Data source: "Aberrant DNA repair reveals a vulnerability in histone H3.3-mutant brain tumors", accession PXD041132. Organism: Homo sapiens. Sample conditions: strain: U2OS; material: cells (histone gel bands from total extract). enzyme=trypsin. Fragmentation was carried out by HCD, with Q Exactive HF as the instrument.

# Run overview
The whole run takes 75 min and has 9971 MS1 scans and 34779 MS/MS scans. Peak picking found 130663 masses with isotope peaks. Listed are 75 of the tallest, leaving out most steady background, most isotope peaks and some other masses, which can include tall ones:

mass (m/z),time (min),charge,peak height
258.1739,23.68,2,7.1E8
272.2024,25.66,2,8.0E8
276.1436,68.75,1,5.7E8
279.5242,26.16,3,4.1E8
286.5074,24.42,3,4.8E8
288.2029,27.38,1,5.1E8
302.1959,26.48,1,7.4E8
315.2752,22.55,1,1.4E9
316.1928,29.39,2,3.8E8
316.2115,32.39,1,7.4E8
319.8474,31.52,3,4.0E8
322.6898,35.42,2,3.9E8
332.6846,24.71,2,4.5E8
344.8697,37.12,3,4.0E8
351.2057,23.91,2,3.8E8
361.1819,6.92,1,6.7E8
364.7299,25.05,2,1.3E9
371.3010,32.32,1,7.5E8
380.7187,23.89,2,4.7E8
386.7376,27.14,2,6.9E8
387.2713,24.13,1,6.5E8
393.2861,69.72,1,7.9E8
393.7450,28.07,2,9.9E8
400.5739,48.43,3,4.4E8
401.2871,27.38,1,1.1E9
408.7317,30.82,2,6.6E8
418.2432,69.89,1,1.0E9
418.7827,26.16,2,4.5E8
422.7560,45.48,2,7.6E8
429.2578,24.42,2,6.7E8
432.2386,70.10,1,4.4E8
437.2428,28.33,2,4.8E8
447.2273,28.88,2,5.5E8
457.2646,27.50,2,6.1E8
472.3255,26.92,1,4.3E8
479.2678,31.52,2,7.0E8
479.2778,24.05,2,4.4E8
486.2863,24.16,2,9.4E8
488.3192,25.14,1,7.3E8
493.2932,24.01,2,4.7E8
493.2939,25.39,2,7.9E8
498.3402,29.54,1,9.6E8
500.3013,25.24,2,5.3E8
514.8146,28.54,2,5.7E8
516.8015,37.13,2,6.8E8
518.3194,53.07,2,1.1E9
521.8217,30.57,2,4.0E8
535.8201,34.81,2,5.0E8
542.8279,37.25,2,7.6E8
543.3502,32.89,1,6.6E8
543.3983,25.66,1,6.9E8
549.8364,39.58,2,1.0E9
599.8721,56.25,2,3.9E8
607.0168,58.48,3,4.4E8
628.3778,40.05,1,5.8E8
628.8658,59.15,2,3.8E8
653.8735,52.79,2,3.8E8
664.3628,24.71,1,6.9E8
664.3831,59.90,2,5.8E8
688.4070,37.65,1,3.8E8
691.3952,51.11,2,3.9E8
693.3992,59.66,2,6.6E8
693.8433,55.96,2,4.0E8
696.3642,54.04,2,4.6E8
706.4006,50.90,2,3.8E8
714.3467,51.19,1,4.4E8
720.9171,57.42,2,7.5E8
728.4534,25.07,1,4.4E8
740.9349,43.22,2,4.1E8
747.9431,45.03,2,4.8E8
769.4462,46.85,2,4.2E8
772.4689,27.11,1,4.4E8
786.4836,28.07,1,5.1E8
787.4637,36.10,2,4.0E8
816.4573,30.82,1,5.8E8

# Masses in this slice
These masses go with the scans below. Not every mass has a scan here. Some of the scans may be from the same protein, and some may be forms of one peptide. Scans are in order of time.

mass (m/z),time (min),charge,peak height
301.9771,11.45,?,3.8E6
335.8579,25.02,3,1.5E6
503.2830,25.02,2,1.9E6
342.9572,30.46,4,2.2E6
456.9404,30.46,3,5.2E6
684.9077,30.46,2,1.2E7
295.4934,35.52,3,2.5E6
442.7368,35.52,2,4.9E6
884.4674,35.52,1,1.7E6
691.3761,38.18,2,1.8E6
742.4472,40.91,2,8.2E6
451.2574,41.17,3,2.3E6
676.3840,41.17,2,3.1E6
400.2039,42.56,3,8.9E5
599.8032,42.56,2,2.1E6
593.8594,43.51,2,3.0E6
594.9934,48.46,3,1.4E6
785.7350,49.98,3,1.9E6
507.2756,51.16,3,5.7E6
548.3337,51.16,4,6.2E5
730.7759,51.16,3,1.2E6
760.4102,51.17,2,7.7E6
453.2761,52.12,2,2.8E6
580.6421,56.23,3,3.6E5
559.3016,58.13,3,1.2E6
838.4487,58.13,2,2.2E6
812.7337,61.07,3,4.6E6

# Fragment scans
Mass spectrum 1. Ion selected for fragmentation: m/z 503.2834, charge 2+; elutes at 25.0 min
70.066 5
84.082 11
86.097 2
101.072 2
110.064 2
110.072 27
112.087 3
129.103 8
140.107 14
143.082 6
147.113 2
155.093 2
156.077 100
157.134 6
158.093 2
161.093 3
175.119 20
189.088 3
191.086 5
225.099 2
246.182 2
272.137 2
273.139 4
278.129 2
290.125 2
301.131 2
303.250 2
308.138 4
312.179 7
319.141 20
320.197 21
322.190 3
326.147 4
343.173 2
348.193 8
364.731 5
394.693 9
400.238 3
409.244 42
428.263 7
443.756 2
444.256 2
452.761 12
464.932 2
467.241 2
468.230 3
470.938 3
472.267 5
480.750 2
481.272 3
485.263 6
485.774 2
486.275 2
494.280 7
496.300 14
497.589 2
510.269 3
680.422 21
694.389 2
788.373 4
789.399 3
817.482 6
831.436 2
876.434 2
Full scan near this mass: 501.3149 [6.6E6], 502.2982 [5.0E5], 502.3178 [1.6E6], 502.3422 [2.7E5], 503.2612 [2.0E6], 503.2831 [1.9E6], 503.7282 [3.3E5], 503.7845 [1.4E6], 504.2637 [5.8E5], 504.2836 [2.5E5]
Fragment matches:
ion	m/z
y1	175.119
y2	312.179
y3	496.300
y4	680.422
y5	817.482
y5 2+	409.244
y6 2+	452.761
b2	189.088
b3	326.147
b4	510.269
b5	694.389
y1-NH3	158.093
y6-H2O 2+	443.756
b3-H2O	308.138
a2	161.093
precursor-H2O 2+	494.280
imm(H)	110.072
imm(R-NH3)	112.087
y6-H2O 2+ iso1	444.256
Sequence: TSHK(+56.03)K(+56.03)HR - probable

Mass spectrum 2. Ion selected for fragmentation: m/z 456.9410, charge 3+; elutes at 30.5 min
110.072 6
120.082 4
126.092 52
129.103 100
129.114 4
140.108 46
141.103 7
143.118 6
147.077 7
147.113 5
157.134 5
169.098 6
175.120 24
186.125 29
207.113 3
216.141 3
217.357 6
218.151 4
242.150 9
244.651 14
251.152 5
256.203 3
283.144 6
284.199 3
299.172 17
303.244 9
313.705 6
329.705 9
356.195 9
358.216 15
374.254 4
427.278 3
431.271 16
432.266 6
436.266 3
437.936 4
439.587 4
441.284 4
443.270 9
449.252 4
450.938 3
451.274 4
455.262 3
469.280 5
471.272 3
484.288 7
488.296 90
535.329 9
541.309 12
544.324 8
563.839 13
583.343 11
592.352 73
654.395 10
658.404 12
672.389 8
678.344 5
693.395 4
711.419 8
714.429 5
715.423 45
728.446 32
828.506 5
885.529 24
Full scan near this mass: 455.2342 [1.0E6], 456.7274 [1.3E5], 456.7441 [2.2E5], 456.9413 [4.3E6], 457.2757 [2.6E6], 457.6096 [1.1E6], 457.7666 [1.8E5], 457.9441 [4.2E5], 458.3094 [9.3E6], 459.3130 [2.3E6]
Fragment matches:
ion	m/z
y1	147.113
y2	218.151
y4	488.296
y4 2+	244.651
y6	715.423
y6 2+	358.216
y7	828.506
y10 2+	563.839
y1-H2O	129.103
y4-NH3	471.272
precursor-H2O 3+	450.938
LNA internal	299.172
imm(R)	129.114
precursor-H2O 3+ iso1	451.274
Sequence: EILNAILNRNAK - probable

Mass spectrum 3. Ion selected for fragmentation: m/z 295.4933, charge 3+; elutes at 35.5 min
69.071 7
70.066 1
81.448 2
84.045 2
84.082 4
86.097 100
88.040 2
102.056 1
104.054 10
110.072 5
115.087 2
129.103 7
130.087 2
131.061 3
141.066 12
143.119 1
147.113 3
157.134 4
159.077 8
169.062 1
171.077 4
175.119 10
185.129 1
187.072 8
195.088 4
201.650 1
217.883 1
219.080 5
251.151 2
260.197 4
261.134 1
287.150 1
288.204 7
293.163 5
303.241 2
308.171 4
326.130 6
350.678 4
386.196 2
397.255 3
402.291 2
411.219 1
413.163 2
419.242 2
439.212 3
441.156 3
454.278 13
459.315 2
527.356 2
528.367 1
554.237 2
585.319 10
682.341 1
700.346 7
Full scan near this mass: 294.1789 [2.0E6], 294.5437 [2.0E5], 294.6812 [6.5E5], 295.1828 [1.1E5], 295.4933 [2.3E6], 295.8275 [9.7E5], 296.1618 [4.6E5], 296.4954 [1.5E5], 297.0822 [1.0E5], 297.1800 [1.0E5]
Fragment matches:
ion	m/z
y1	147.113
y2	260.197
y3	397.255
y4	454.278
y5	585.319
y5 2+	293.163
y6	700.346
y6 2+	350.678
y7 2+	386.196
b2	185.129
y1-H2O	129.103
y1-NH3	130.087
y6-H2O	682.341
a2	157.134
AD-CO internal	159.077
AD internal	187.072
GH internal	195.088
HL internal	251.151
GHL internal	308.171
MGH internal	326.130
MGHL internal	439.212
DMGH internal	441.156
imm(K-NH3)	84.082
imm(L/I)	86.097
imm(D)	88.040
imm(M)	104.054
imm(H)	110.072
Sequence: IADMGHLK - secure

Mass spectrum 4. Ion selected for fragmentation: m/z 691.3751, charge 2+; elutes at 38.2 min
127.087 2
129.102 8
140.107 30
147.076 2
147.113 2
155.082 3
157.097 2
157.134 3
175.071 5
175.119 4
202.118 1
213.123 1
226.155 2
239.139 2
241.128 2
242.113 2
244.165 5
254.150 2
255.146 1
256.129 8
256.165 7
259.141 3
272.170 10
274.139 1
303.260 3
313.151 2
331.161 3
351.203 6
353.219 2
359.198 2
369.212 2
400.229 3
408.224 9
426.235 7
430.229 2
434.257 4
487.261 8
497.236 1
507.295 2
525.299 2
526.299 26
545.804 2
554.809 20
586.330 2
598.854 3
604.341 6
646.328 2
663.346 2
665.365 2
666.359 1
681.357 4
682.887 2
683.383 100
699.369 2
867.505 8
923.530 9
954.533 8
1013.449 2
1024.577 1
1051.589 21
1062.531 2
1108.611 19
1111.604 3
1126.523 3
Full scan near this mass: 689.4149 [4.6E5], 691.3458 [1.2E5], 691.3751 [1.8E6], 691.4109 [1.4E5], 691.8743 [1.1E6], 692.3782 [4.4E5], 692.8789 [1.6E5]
Fragment matches:
ion	m/z
y1	175.119
y2	272.170
y3	400.229
y4	487.261
y5	586.330
y6	683.383
y7	867.505
y7 2+	434.257
y8	954.533
y9	1051.589
y9 2+	526.299
y10	1108.611
y10 2+	554.809
y11 2+	604.341
b2	175.071
b3	274.139
b4	331.161
b7	699.369
y2-NH3	255.146
y6-NH3	666.359
y10-H2O 2+	545.804
b3-H2O	256.129
b4-H2O	313.151
b6-H2O	497.236
b7-H2O	681.357
a2	147.076
GP-CO internal	127.087
VG-CO internal	129.102
GP internal	155.082
VG internal	157.097
GPS internal	242.113
VGP internal	254.150
PSK(+56.03)-H2O internal	351.203
PSK(+56.03) internal	369.212
GPSK(+56.03) internal	426.235
Sequence: SSVGPSK(+56.03)PVSQPR - probable

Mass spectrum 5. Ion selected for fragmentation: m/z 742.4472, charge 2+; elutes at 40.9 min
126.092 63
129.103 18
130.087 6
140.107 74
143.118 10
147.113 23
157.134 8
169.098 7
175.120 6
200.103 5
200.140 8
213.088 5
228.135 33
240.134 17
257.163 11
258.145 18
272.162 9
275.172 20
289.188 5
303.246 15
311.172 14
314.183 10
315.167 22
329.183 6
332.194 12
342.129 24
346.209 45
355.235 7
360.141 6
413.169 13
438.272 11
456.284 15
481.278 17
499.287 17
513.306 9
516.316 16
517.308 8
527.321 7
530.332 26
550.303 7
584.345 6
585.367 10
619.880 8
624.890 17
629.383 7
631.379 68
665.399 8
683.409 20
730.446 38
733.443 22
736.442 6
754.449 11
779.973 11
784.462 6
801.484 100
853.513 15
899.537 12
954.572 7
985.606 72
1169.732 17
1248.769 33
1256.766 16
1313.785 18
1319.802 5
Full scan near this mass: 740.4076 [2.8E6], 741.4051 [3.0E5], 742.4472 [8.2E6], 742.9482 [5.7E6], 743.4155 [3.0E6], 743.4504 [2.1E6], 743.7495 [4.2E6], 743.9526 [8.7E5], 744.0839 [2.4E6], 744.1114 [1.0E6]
Fragment matches:
ion	m/z
y1	147.113
y2	275.172
y3	346.209
y4	530.332
y7	801.484
y9	985.606
b5	499.287
b7	683.409
b8	784.462
b10	954.572
y1-H2O	129.103
y1-NH3	130.087
y2-H2O	257.163
y2-NH3	258.145
y3-NH3	329.183
y4-NH3	513.306
b5-H2O	481.278
b7-H2O	665.399
precursor-H2O 2+	733.443
GVA internal	228.135
TLG internal	272.162
LGK(+56.03) internal	355.235
TLGK(+56.03) internal	456.284
Sequence: LTQGVAITLGK(+56.03)AQK - outside chance; alternatively LTQGAVITLGK(+56.03)AQK - outside chance

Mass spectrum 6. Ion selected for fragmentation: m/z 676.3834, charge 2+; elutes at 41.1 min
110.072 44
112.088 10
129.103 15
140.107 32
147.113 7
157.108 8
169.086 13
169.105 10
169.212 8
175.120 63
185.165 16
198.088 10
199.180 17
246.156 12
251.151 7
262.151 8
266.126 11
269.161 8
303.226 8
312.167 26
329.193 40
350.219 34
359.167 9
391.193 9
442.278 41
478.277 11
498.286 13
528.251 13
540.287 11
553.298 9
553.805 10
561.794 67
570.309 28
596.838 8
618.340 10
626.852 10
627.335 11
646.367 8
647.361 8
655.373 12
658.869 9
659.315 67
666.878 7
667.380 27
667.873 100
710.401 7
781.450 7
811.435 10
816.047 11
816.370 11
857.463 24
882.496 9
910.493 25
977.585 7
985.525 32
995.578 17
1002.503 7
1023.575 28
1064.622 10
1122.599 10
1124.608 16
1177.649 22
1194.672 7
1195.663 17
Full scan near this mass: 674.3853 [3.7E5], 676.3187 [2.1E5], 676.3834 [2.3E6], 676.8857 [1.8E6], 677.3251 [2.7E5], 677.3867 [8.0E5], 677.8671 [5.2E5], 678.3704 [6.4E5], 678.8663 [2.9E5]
Fragment matches:
ion	m/z
y1	175.120
y3	329.193
y4	442.278
y9 2+	570.309
y10 2+	626.852
b3	350.219
b4	478.277
b6	781.450
b7	910.493
b8	1023.575
b10	1177.649
y1-H2O	157.108
y3-NH3	312.167
y6-NH3	710.401
y7-NH3	857.463
y8-NH3	985.525
y9-NH3 2+	561.794
y10-NH3 2+	618.340
a2	185.165
a7	882.496
a8	995.578
precursor-H2O 2+	667.380
precursor-NH3 2+	667.873
LH internal	251.151
HQ internal	266.126
imm(H)	110.072
imm(R-NH3)	112.088
Sequence: VLHQFRELPGR - secure

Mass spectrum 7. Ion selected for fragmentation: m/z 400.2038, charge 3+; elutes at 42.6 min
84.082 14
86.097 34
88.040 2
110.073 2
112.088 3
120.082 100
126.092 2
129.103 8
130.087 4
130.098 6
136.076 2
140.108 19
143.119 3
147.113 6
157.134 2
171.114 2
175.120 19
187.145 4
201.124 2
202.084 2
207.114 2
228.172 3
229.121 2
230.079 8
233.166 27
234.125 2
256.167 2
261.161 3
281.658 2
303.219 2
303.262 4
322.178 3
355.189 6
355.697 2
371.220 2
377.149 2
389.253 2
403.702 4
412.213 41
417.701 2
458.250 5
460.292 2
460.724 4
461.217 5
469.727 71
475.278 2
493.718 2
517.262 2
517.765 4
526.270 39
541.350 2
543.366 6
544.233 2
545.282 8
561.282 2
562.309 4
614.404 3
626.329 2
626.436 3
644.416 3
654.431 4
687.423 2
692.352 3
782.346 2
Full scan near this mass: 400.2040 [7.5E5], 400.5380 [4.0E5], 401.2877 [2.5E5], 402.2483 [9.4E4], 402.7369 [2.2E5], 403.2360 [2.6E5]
Fragment matches:
ion	m/z
y1	175.120
y4	475.278
y5	562.309
y5 2+	281.658
y6 2+	355.189
y7 2+	412.213
y8 2+	469.727
y9 2+	526.270
b2	261.161
y3-NH3	371.220
y4-NH3	458.250
y5-NH3	545.282
y6-NH3	692.352
y7-NH3 2+	403.702
y8-H2O 2+	460.724
y8-NH3 2+	461.217
y9-H2O 2+	517.262
a2	233.166
LD-CO internal	201.124
DN-CO internal	202.084
LD internal	229.121
DN internal	230.079
DNF internal	377.149
imm(L/I)	86.097
imm(D)	88.040
imm(R-NH3)	112.088
imm(F)	120.082
Sequence: FLDNFSSGRR - secure

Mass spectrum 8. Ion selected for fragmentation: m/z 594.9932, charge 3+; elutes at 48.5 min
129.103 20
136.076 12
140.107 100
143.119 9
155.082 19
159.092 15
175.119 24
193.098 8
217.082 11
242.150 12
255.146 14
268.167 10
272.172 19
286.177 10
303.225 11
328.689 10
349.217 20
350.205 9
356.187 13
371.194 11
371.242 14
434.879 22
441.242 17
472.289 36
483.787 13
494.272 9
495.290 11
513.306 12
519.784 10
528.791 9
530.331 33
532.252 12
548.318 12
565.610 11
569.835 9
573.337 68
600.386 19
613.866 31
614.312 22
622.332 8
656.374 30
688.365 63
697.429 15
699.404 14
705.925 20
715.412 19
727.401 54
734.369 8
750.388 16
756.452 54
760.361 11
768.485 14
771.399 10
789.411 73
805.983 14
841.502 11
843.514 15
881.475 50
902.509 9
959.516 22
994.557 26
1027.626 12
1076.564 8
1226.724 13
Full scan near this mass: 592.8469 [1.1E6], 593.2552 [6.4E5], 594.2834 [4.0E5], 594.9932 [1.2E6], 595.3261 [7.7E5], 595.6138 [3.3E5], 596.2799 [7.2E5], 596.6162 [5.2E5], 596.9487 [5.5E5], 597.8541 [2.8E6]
Fragment matches:
ion	m/z
y1	175.119
y2	272.172
y3	371.242
y4	472.289
y5	573.337
y6	688.365
y7	789.411
y9	959.516
y10 2+	528.791
b2	242.150
b3	371.194
b5	614.312
b6	727.401
b8	881.475
b8 2+	441.242
b9	994.557
y2-NH3	255.146
y10-H2O 2+	519.784
a6	699.404
PG internal	155.082
TD internal	217.082
IPG internal	268.167
Sequence: K(+56.03)GEKDIPGLTDTTVPR - favoured; alternatively KGEK(+56.03)DIPGLTDTTVPR - outside chance

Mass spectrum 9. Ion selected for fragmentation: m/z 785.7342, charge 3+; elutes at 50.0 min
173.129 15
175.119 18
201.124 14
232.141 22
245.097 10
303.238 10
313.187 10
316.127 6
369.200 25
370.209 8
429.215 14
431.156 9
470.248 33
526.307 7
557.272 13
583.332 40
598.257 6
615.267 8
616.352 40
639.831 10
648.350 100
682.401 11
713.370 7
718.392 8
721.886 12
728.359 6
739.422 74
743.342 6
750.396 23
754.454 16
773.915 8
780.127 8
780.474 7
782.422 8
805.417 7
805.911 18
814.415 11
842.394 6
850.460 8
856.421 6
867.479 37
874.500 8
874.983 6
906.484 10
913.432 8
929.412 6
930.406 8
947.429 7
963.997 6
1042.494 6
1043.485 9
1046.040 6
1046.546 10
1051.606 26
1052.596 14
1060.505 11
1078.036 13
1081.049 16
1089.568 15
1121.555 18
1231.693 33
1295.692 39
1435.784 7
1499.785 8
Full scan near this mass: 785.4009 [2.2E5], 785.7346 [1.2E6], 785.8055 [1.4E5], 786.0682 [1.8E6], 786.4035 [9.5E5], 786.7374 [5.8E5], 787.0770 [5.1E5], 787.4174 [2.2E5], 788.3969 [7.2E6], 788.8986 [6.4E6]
Fragment matches:
ion	m/z
y1	175.119
y2	232.141
y3	369.200
y4	470.248
y5	583.332
y6	682.401
y7	739.422
y8	867.479
y9	1051.606
y9 2+	526.307
y11	1295.692
y11 2+	648.350
y12 2+	721.886
y13	1499.785
y13 2+	750.396
y14 2+	814.415
y15 2+	906.484
y16 2+	963.997
y19 2+	1078.036
y20 2+	1121.555
b2	201.124
b5	429.215
b7	728.359
b8	856.421
b9	913.432
b10	1060.505
y8-NH3	850.460
y11-CH4SO	1231.693
y11-CH4SO 2+	616.352
y11-NH3 2+	639.831
y12-NH3 2+	713.370
y13-CH4SO	1435.784
y13-CH4SO 2+	718.392
y14-CH4SO 2+	782.422
y14-H2O 2+	805.417
y14-NH3 2+	805.911
y19-CH4SO 2+	1046.040
b10-H2O	1042.494
b10-NH3	1043.485
a2	173.129
PM(+15.99) internal	245.097
K(+56.03)Q internal	313.187
SGGN internal	316.127
K(+56.03)QG internal	370.209
PM(+15.99)K(+56.03)Q internal	557.272
y19-CH4SO 2+ iso1	1046.546
Sequence: ISGGNDK(+56.03)QGFPM(+15.99)K(+56.03)QGVLTHGR - probable

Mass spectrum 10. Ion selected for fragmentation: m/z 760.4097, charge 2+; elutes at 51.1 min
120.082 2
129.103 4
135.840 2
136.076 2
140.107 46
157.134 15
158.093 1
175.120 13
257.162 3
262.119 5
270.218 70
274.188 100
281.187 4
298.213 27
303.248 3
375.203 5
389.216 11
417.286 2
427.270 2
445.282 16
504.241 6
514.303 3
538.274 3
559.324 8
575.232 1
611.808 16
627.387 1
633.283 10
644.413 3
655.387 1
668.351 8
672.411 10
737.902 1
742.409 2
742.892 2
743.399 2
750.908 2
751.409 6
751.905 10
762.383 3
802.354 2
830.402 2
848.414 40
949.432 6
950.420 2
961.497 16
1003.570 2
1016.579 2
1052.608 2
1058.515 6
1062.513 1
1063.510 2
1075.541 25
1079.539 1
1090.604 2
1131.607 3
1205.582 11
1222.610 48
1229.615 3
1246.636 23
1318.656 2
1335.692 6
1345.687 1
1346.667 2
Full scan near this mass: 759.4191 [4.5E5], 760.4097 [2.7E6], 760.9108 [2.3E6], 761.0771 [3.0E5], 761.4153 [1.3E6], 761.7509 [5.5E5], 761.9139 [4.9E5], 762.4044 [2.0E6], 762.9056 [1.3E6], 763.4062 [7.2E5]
Fragment matches:
ion	m/z
y1	175.120
y2	274.188
y3	389.216
y4	504.241
y5	633.283
y7	848.414
y8	961.497
y9	1075.541
y9 2+	538.274
y10	1222.610
y10 2+	611.808
y11	1335.692
y11 2+	668.351
b2	298.213
b3	445.282
b4	559.324
b5	672.411
b8	1016.579
b9	1131.607
b10	1246.636
y1-NH3	158.093
y2-NH3	257.162
y7-H2O	830.402
y9-NH3	1058.515
y10-NH3	1205.582
y11-NH3	1318.656
b2-NH3	281.187
b3-H2O	427.270
b5-NH3	655.387
b6-NH3	742.409
b10-NH3	1229.615
a1	157.134
a2	270.218
a3	417.286
a5	644.413
precursor-H2O 2+	751.409
precursor-NH3 2+	751.905
FN internal	262.119
LFN internal	375.203
imm(F)	120.082
Sequence: K(+56.03)LFNLSKEDDVR - probable; alternatively (+56.03)-KLFNLSKEDDVR - outside chance

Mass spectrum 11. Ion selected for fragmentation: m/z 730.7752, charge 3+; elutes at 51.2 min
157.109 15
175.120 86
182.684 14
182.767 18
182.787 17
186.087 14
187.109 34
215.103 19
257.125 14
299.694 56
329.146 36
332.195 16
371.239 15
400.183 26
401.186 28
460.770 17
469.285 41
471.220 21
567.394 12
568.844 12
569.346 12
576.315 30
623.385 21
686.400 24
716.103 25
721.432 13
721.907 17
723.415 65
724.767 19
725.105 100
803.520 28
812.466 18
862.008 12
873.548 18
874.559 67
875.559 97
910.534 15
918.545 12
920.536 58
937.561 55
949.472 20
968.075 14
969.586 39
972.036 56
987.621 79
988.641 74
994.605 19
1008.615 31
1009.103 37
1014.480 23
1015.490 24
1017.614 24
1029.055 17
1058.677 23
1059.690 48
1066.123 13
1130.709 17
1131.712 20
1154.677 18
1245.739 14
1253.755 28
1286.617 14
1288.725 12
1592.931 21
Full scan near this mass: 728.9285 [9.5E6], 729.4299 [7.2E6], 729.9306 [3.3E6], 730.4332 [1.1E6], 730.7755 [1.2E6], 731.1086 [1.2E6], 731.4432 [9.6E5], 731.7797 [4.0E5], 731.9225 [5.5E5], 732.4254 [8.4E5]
Fragment matches:
ion	m/z
y1	175.120
y3	371.239
y5 2+	299.694
y8	937.561
y8 2+	469.285
y15 2+	812.466
y16 2+	862.008
y17 2+	918.545
y18 2+	968.075
y19 2+	1017.614
b5	567.394
b11	1154.677
b12	1253.755
b15	1592.931
b17 2+	910.534
b19 2+	1008.615
y1-H2O	157.109
y8-NH3	920.536
y8-NH3 2+	460.770
y19-NH3 2+	1009.103
b11-H2O 2+	568.844
precursor-H2O 3+	724.767
precursor-NH3 3+	725.105
b11-H2O 2+ iso1	569.346
Sequence: RVVLVTSGGTK(+56.03)VPLEARPVR - probable

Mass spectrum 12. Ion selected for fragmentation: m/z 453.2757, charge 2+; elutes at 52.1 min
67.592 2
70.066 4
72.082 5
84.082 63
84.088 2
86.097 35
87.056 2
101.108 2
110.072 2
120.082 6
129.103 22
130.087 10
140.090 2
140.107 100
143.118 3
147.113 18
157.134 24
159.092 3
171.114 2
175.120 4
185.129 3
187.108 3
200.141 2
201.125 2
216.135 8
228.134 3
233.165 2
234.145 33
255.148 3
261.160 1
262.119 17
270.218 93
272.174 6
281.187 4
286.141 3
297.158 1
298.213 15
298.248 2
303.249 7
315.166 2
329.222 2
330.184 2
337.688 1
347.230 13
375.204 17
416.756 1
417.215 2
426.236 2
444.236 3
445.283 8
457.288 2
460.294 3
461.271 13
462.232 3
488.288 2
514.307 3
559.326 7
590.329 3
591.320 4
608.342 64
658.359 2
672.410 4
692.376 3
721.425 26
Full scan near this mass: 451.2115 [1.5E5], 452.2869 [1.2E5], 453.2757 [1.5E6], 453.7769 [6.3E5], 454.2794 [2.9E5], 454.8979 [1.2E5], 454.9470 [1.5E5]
Relative to scan 10, the neutral mass is about 614.27 Da lighter. Recurring here: scan 10's b2, b3, b4 and b5. Moved by the same mass: scan 10's y7 to 234.145 (y2 here), y8 to 347.230 (y3 here), y9 to 461.271 (y4 here), y10 to 608.342 (y5 here), y11 to 721.425 (y6 here).
Fragment matches:
ion	m/z
y1	147.113
y2	234.145
y3	347.230
y4	461.271
y5	608.342
y6	721.425
b2	298.213
b3	445.283
b4	559.326
b5	672.410
y1-H2O	129.103
y1-NH3	130.087
y2-H2O	216.135
y3-H2O	329.222
y5-H2O	590.329
y5-NH3	591.320
b2-NH3	281.187
a1	157.134
a2	270.218
NL-CO internal	200.141
LS internal	201.125
NL internal	228.134
LF-CO internal	233.165
LF internal	261.160
FN internal	262.119
NLS-H2O internal	297.158
NLS internal	315.166
LFN internal	375.204
LFNL internal	488.288
imm(K-NH3)	84.082
imm(L/I)	86.097
imm(N)	87.056
imm(K)	101.108
imm(F)	120.082
Sequence: K(+56.03)LFNLSK - probable

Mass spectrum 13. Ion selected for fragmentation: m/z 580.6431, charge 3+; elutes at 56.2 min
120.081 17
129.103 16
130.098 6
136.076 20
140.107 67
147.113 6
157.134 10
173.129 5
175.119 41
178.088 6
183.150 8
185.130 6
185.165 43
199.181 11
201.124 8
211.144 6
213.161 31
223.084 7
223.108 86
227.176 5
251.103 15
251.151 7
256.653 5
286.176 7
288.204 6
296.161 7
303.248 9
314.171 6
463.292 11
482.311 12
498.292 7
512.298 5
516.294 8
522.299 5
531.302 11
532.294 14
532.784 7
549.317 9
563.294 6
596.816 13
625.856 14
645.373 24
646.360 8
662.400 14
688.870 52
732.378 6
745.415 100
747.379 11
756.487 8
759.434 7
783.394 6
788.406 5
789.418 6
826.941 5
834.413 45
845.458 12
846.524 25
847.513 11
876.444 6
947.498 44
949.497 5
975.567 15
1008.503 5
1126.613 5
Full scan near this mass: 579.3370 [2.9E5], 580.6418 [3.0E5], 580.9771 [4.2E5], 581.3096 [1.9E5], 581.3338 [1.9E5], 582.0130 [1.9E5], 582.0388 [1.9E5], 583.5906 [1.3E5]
Fragment matches:
ion	m/z
y1	175.119
y2	288.204
y4	482.311
y5	645.373
y8 2+	532.294
y9 2+	596.816
y10 2+	688.870
y11 2+	745.415
y12 2+	826.941
b2	251.103
b12 2+	783.394
a2	223.108
PL-CO internal	183.150
PL internal	211.144
K(+56.03)E-CO internal	286.176
K(+56.03)E-H2O internal	296.161
K(+56.03)E internal	314.171
imm(F)	120.081
imm(Y)	136.076
Sequence: SYLK(+56.03)EFRDYPPLR - probable

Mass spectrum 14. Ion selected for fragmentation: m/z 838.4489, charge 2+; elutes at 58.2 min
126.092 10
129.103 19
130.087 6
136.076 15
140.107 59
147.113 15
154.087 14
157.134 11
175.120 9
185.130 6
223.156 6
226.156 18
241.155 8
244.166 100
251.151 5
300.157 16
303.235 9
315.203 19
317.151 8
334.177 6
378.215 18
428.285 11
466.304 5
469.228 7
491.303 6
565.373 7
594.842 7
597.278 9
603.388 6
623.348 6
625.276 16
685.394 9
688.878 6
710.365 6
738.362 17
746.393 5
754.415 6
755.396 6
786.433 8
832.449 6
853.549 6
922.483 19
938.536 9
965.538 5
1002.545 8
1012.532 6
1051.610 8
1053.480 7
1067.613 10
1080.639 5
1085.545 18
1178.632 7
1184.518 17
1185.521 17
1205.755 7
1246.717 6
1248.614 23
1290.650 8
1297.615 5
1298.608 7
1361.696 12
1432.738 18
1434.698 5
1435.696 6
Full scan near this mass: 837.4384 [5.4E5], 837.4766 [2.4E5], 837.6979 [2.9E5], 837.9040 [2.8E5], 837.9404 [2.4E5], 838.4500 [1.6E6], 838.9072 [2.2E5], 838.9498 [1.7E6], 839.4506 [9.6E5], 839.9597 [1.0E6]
Against scan 3, the neutral mass is about 791.43 Da heavier. Recurring here: that scan's b2 and y1. Shifted by that mass, divided by the ion's charge: scan 3's y2 to 1051.610 (y8 here), y5 2+ to 688.878 (y11 2+ here), y6 2+ to 746.393 (y12 2+ here).
Fragment matches:
ion	m/z
y1	147.113
y2	244.166
y3	315.203
y4	428.285
y6	754.415
y7	938.536
y8	1051.610
y9 2+	594.842
y10 2+	623.348
y11 2+	688.878
y12 2+	746.393
b2	185.130
b3	300.157
b6	625.276
b7	738.362
b8	922.483
b9	1085.545
b10	1248.614
b11	1361.696
b12	1432.738
y1-H2O	129.103
y1-NH3	130.087
y2-H2O	226.156
a2	157.134
a7	710.365
HL-CO internal	223.156
HL internal	251.151
imm(Y)	136.076
Sequence: IADMGHLK(+56.03)YYLAPK - probable

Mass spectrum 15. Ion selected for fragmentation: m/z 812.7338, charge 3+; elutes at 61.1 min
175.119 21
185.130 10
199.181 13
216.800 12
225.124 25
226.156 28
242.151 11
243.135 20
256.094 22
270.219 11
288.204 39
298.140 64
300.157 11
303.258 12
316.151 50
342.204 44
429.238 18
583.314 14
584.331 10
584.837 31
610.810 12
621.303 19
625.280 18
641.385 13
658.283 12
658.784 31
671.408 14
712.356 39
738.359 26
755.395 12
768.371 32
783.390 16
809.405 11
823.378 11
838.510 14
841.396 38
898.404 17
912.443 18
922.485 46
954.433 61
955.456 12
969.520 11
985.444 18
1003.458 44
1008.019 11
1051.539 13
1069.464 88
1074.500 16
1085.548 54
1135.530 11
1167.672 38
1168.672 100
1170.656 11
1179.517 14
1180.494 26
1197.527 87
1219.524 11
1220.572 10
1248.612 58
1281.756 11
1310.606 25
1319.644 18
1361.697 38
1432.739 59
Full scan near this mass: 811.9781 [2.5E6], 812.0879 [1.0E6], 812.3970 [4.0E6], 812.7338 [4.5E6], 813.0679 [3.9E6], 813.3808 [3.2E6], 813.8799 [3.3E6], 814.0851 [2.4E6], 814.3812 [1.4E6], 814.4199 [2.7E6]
Fragment matches:
ion	m/z
y9	1003.458
y10	1074.500
b2	185.130
b3	300.157
b6	625.280
b7	738.359
b8	922.485
b9	1085.548
b10	1248.612
b11	1361.697
b12	1432.739
b17 2+	1008.019
y9-H2O	985.444
PKIED internal	583.314
PKIEDE internal	712.356
Sequence: IADMGHLK(+56.03)YYLAPKIEDEEGS picked at isotope +1 - probable

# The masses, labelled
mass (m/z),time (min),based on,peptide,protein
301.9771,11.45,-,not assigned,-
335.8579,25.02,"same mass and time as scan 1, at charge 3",TSHK(+56.03)K(+56.03)HR,SPIN1
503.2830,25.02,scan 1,TSHK(+56.03)K(+56.03)HR,SPIN1
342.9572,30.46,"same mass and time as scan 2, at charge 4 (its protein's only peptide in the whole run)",EILNAILNRNAK,PMS1 (rests on one peptide)
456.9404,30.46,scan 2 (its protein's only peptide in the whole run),EILNAILNRNAK,PMS1 (rests on one peptide)
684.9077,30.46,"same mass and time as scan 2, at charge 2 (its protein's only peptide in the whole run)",EILNAILNRNAK,PMS1 (rests on one peptide)
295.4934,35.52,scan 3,IADMGHLK,PCNA
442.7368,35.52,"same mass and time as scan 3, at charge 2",IADMGHLK,PCNA
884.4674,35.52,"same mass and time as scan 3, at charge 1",IADMGHLK,PCNA
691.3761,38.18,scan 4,SSVGPSK(+56.03)PVSQPR,SPIN1
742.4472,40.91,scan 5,LTQGVAITLGK(+56.03)AQK (only a guess),-
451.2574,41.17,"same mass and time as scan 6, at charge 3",VLHQFRELPGR,NDUFA10
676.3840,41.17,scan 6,VLHQFRELPGR,NDUFA10
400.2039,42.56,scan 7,FLDNFSSGRR,PPCS
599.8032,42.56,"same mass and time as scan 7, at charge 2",FLDNFSSGRR,PPCS
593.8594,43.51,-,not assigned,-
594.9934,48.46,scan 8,K(+56.03)GEKDIPGLTDTTVPR (site uncertain),RPS6
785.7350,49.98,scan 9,ISGGNDK(+56.03)QGFPM(+15.99)K(+56.03)QGVLTHGR,RPS6
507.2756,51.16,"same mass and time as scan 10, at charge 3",K(+56.03)LFNLSKEDDVR (site uncertain),RPS6
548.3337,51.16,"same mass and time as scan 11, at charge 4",RVVLVTSGGTK(+56.03)VPLEARPVR,PPCS
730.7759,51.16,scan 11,RVVLVTSGGTK(+56.03)VPLEARPVR,PPCS
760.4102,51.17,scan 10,K(+56.03)LFNLSKEDDVR (site uncertain),RPS6
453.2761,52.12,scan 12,K(+56.03)LFNLSK,RPS6
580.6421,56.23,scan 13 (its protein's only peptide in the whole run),SYLK(+56.03)EFRDYPPLR,TECR (rests on one peptide)
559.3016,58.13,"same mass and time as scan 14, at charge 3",IADMGHLK(+56.03)YYLAPK,PCNA
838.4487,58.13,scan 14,IADMGHLK(+56.03)YYLAPK,PCNA
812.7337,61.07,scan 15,IADMGHLK(+56.03)YYLAPKIEDEEGS picked at isotope +1,PCNA

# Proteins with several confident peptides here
- Scans 1 and 4: 2 peptides of Spindlin-1 (SPIN1, Q9Y657). These scans cover residues 31-50 of its 262 residues.
- Scans 3, 14 and 15: 3 peptides of Proliferating cell nuclear antigen (PCNA, P12004). These scans cover residues 241-261 of its 261 residues.
- Scans 7 and 11: 2 peptides of Phosphopantothenate--cysteine ligase (PPCS, Q9HAB8). These scans cover residues 36-65 of its 311 residues.
- Scans 8, 9, 10 and 12: 4 peptides of Small ribosomal subunit protein eS6 (RPS6, P62753). These scans cover residues 52-72, 116-131 and 143-154 of its 249 residues.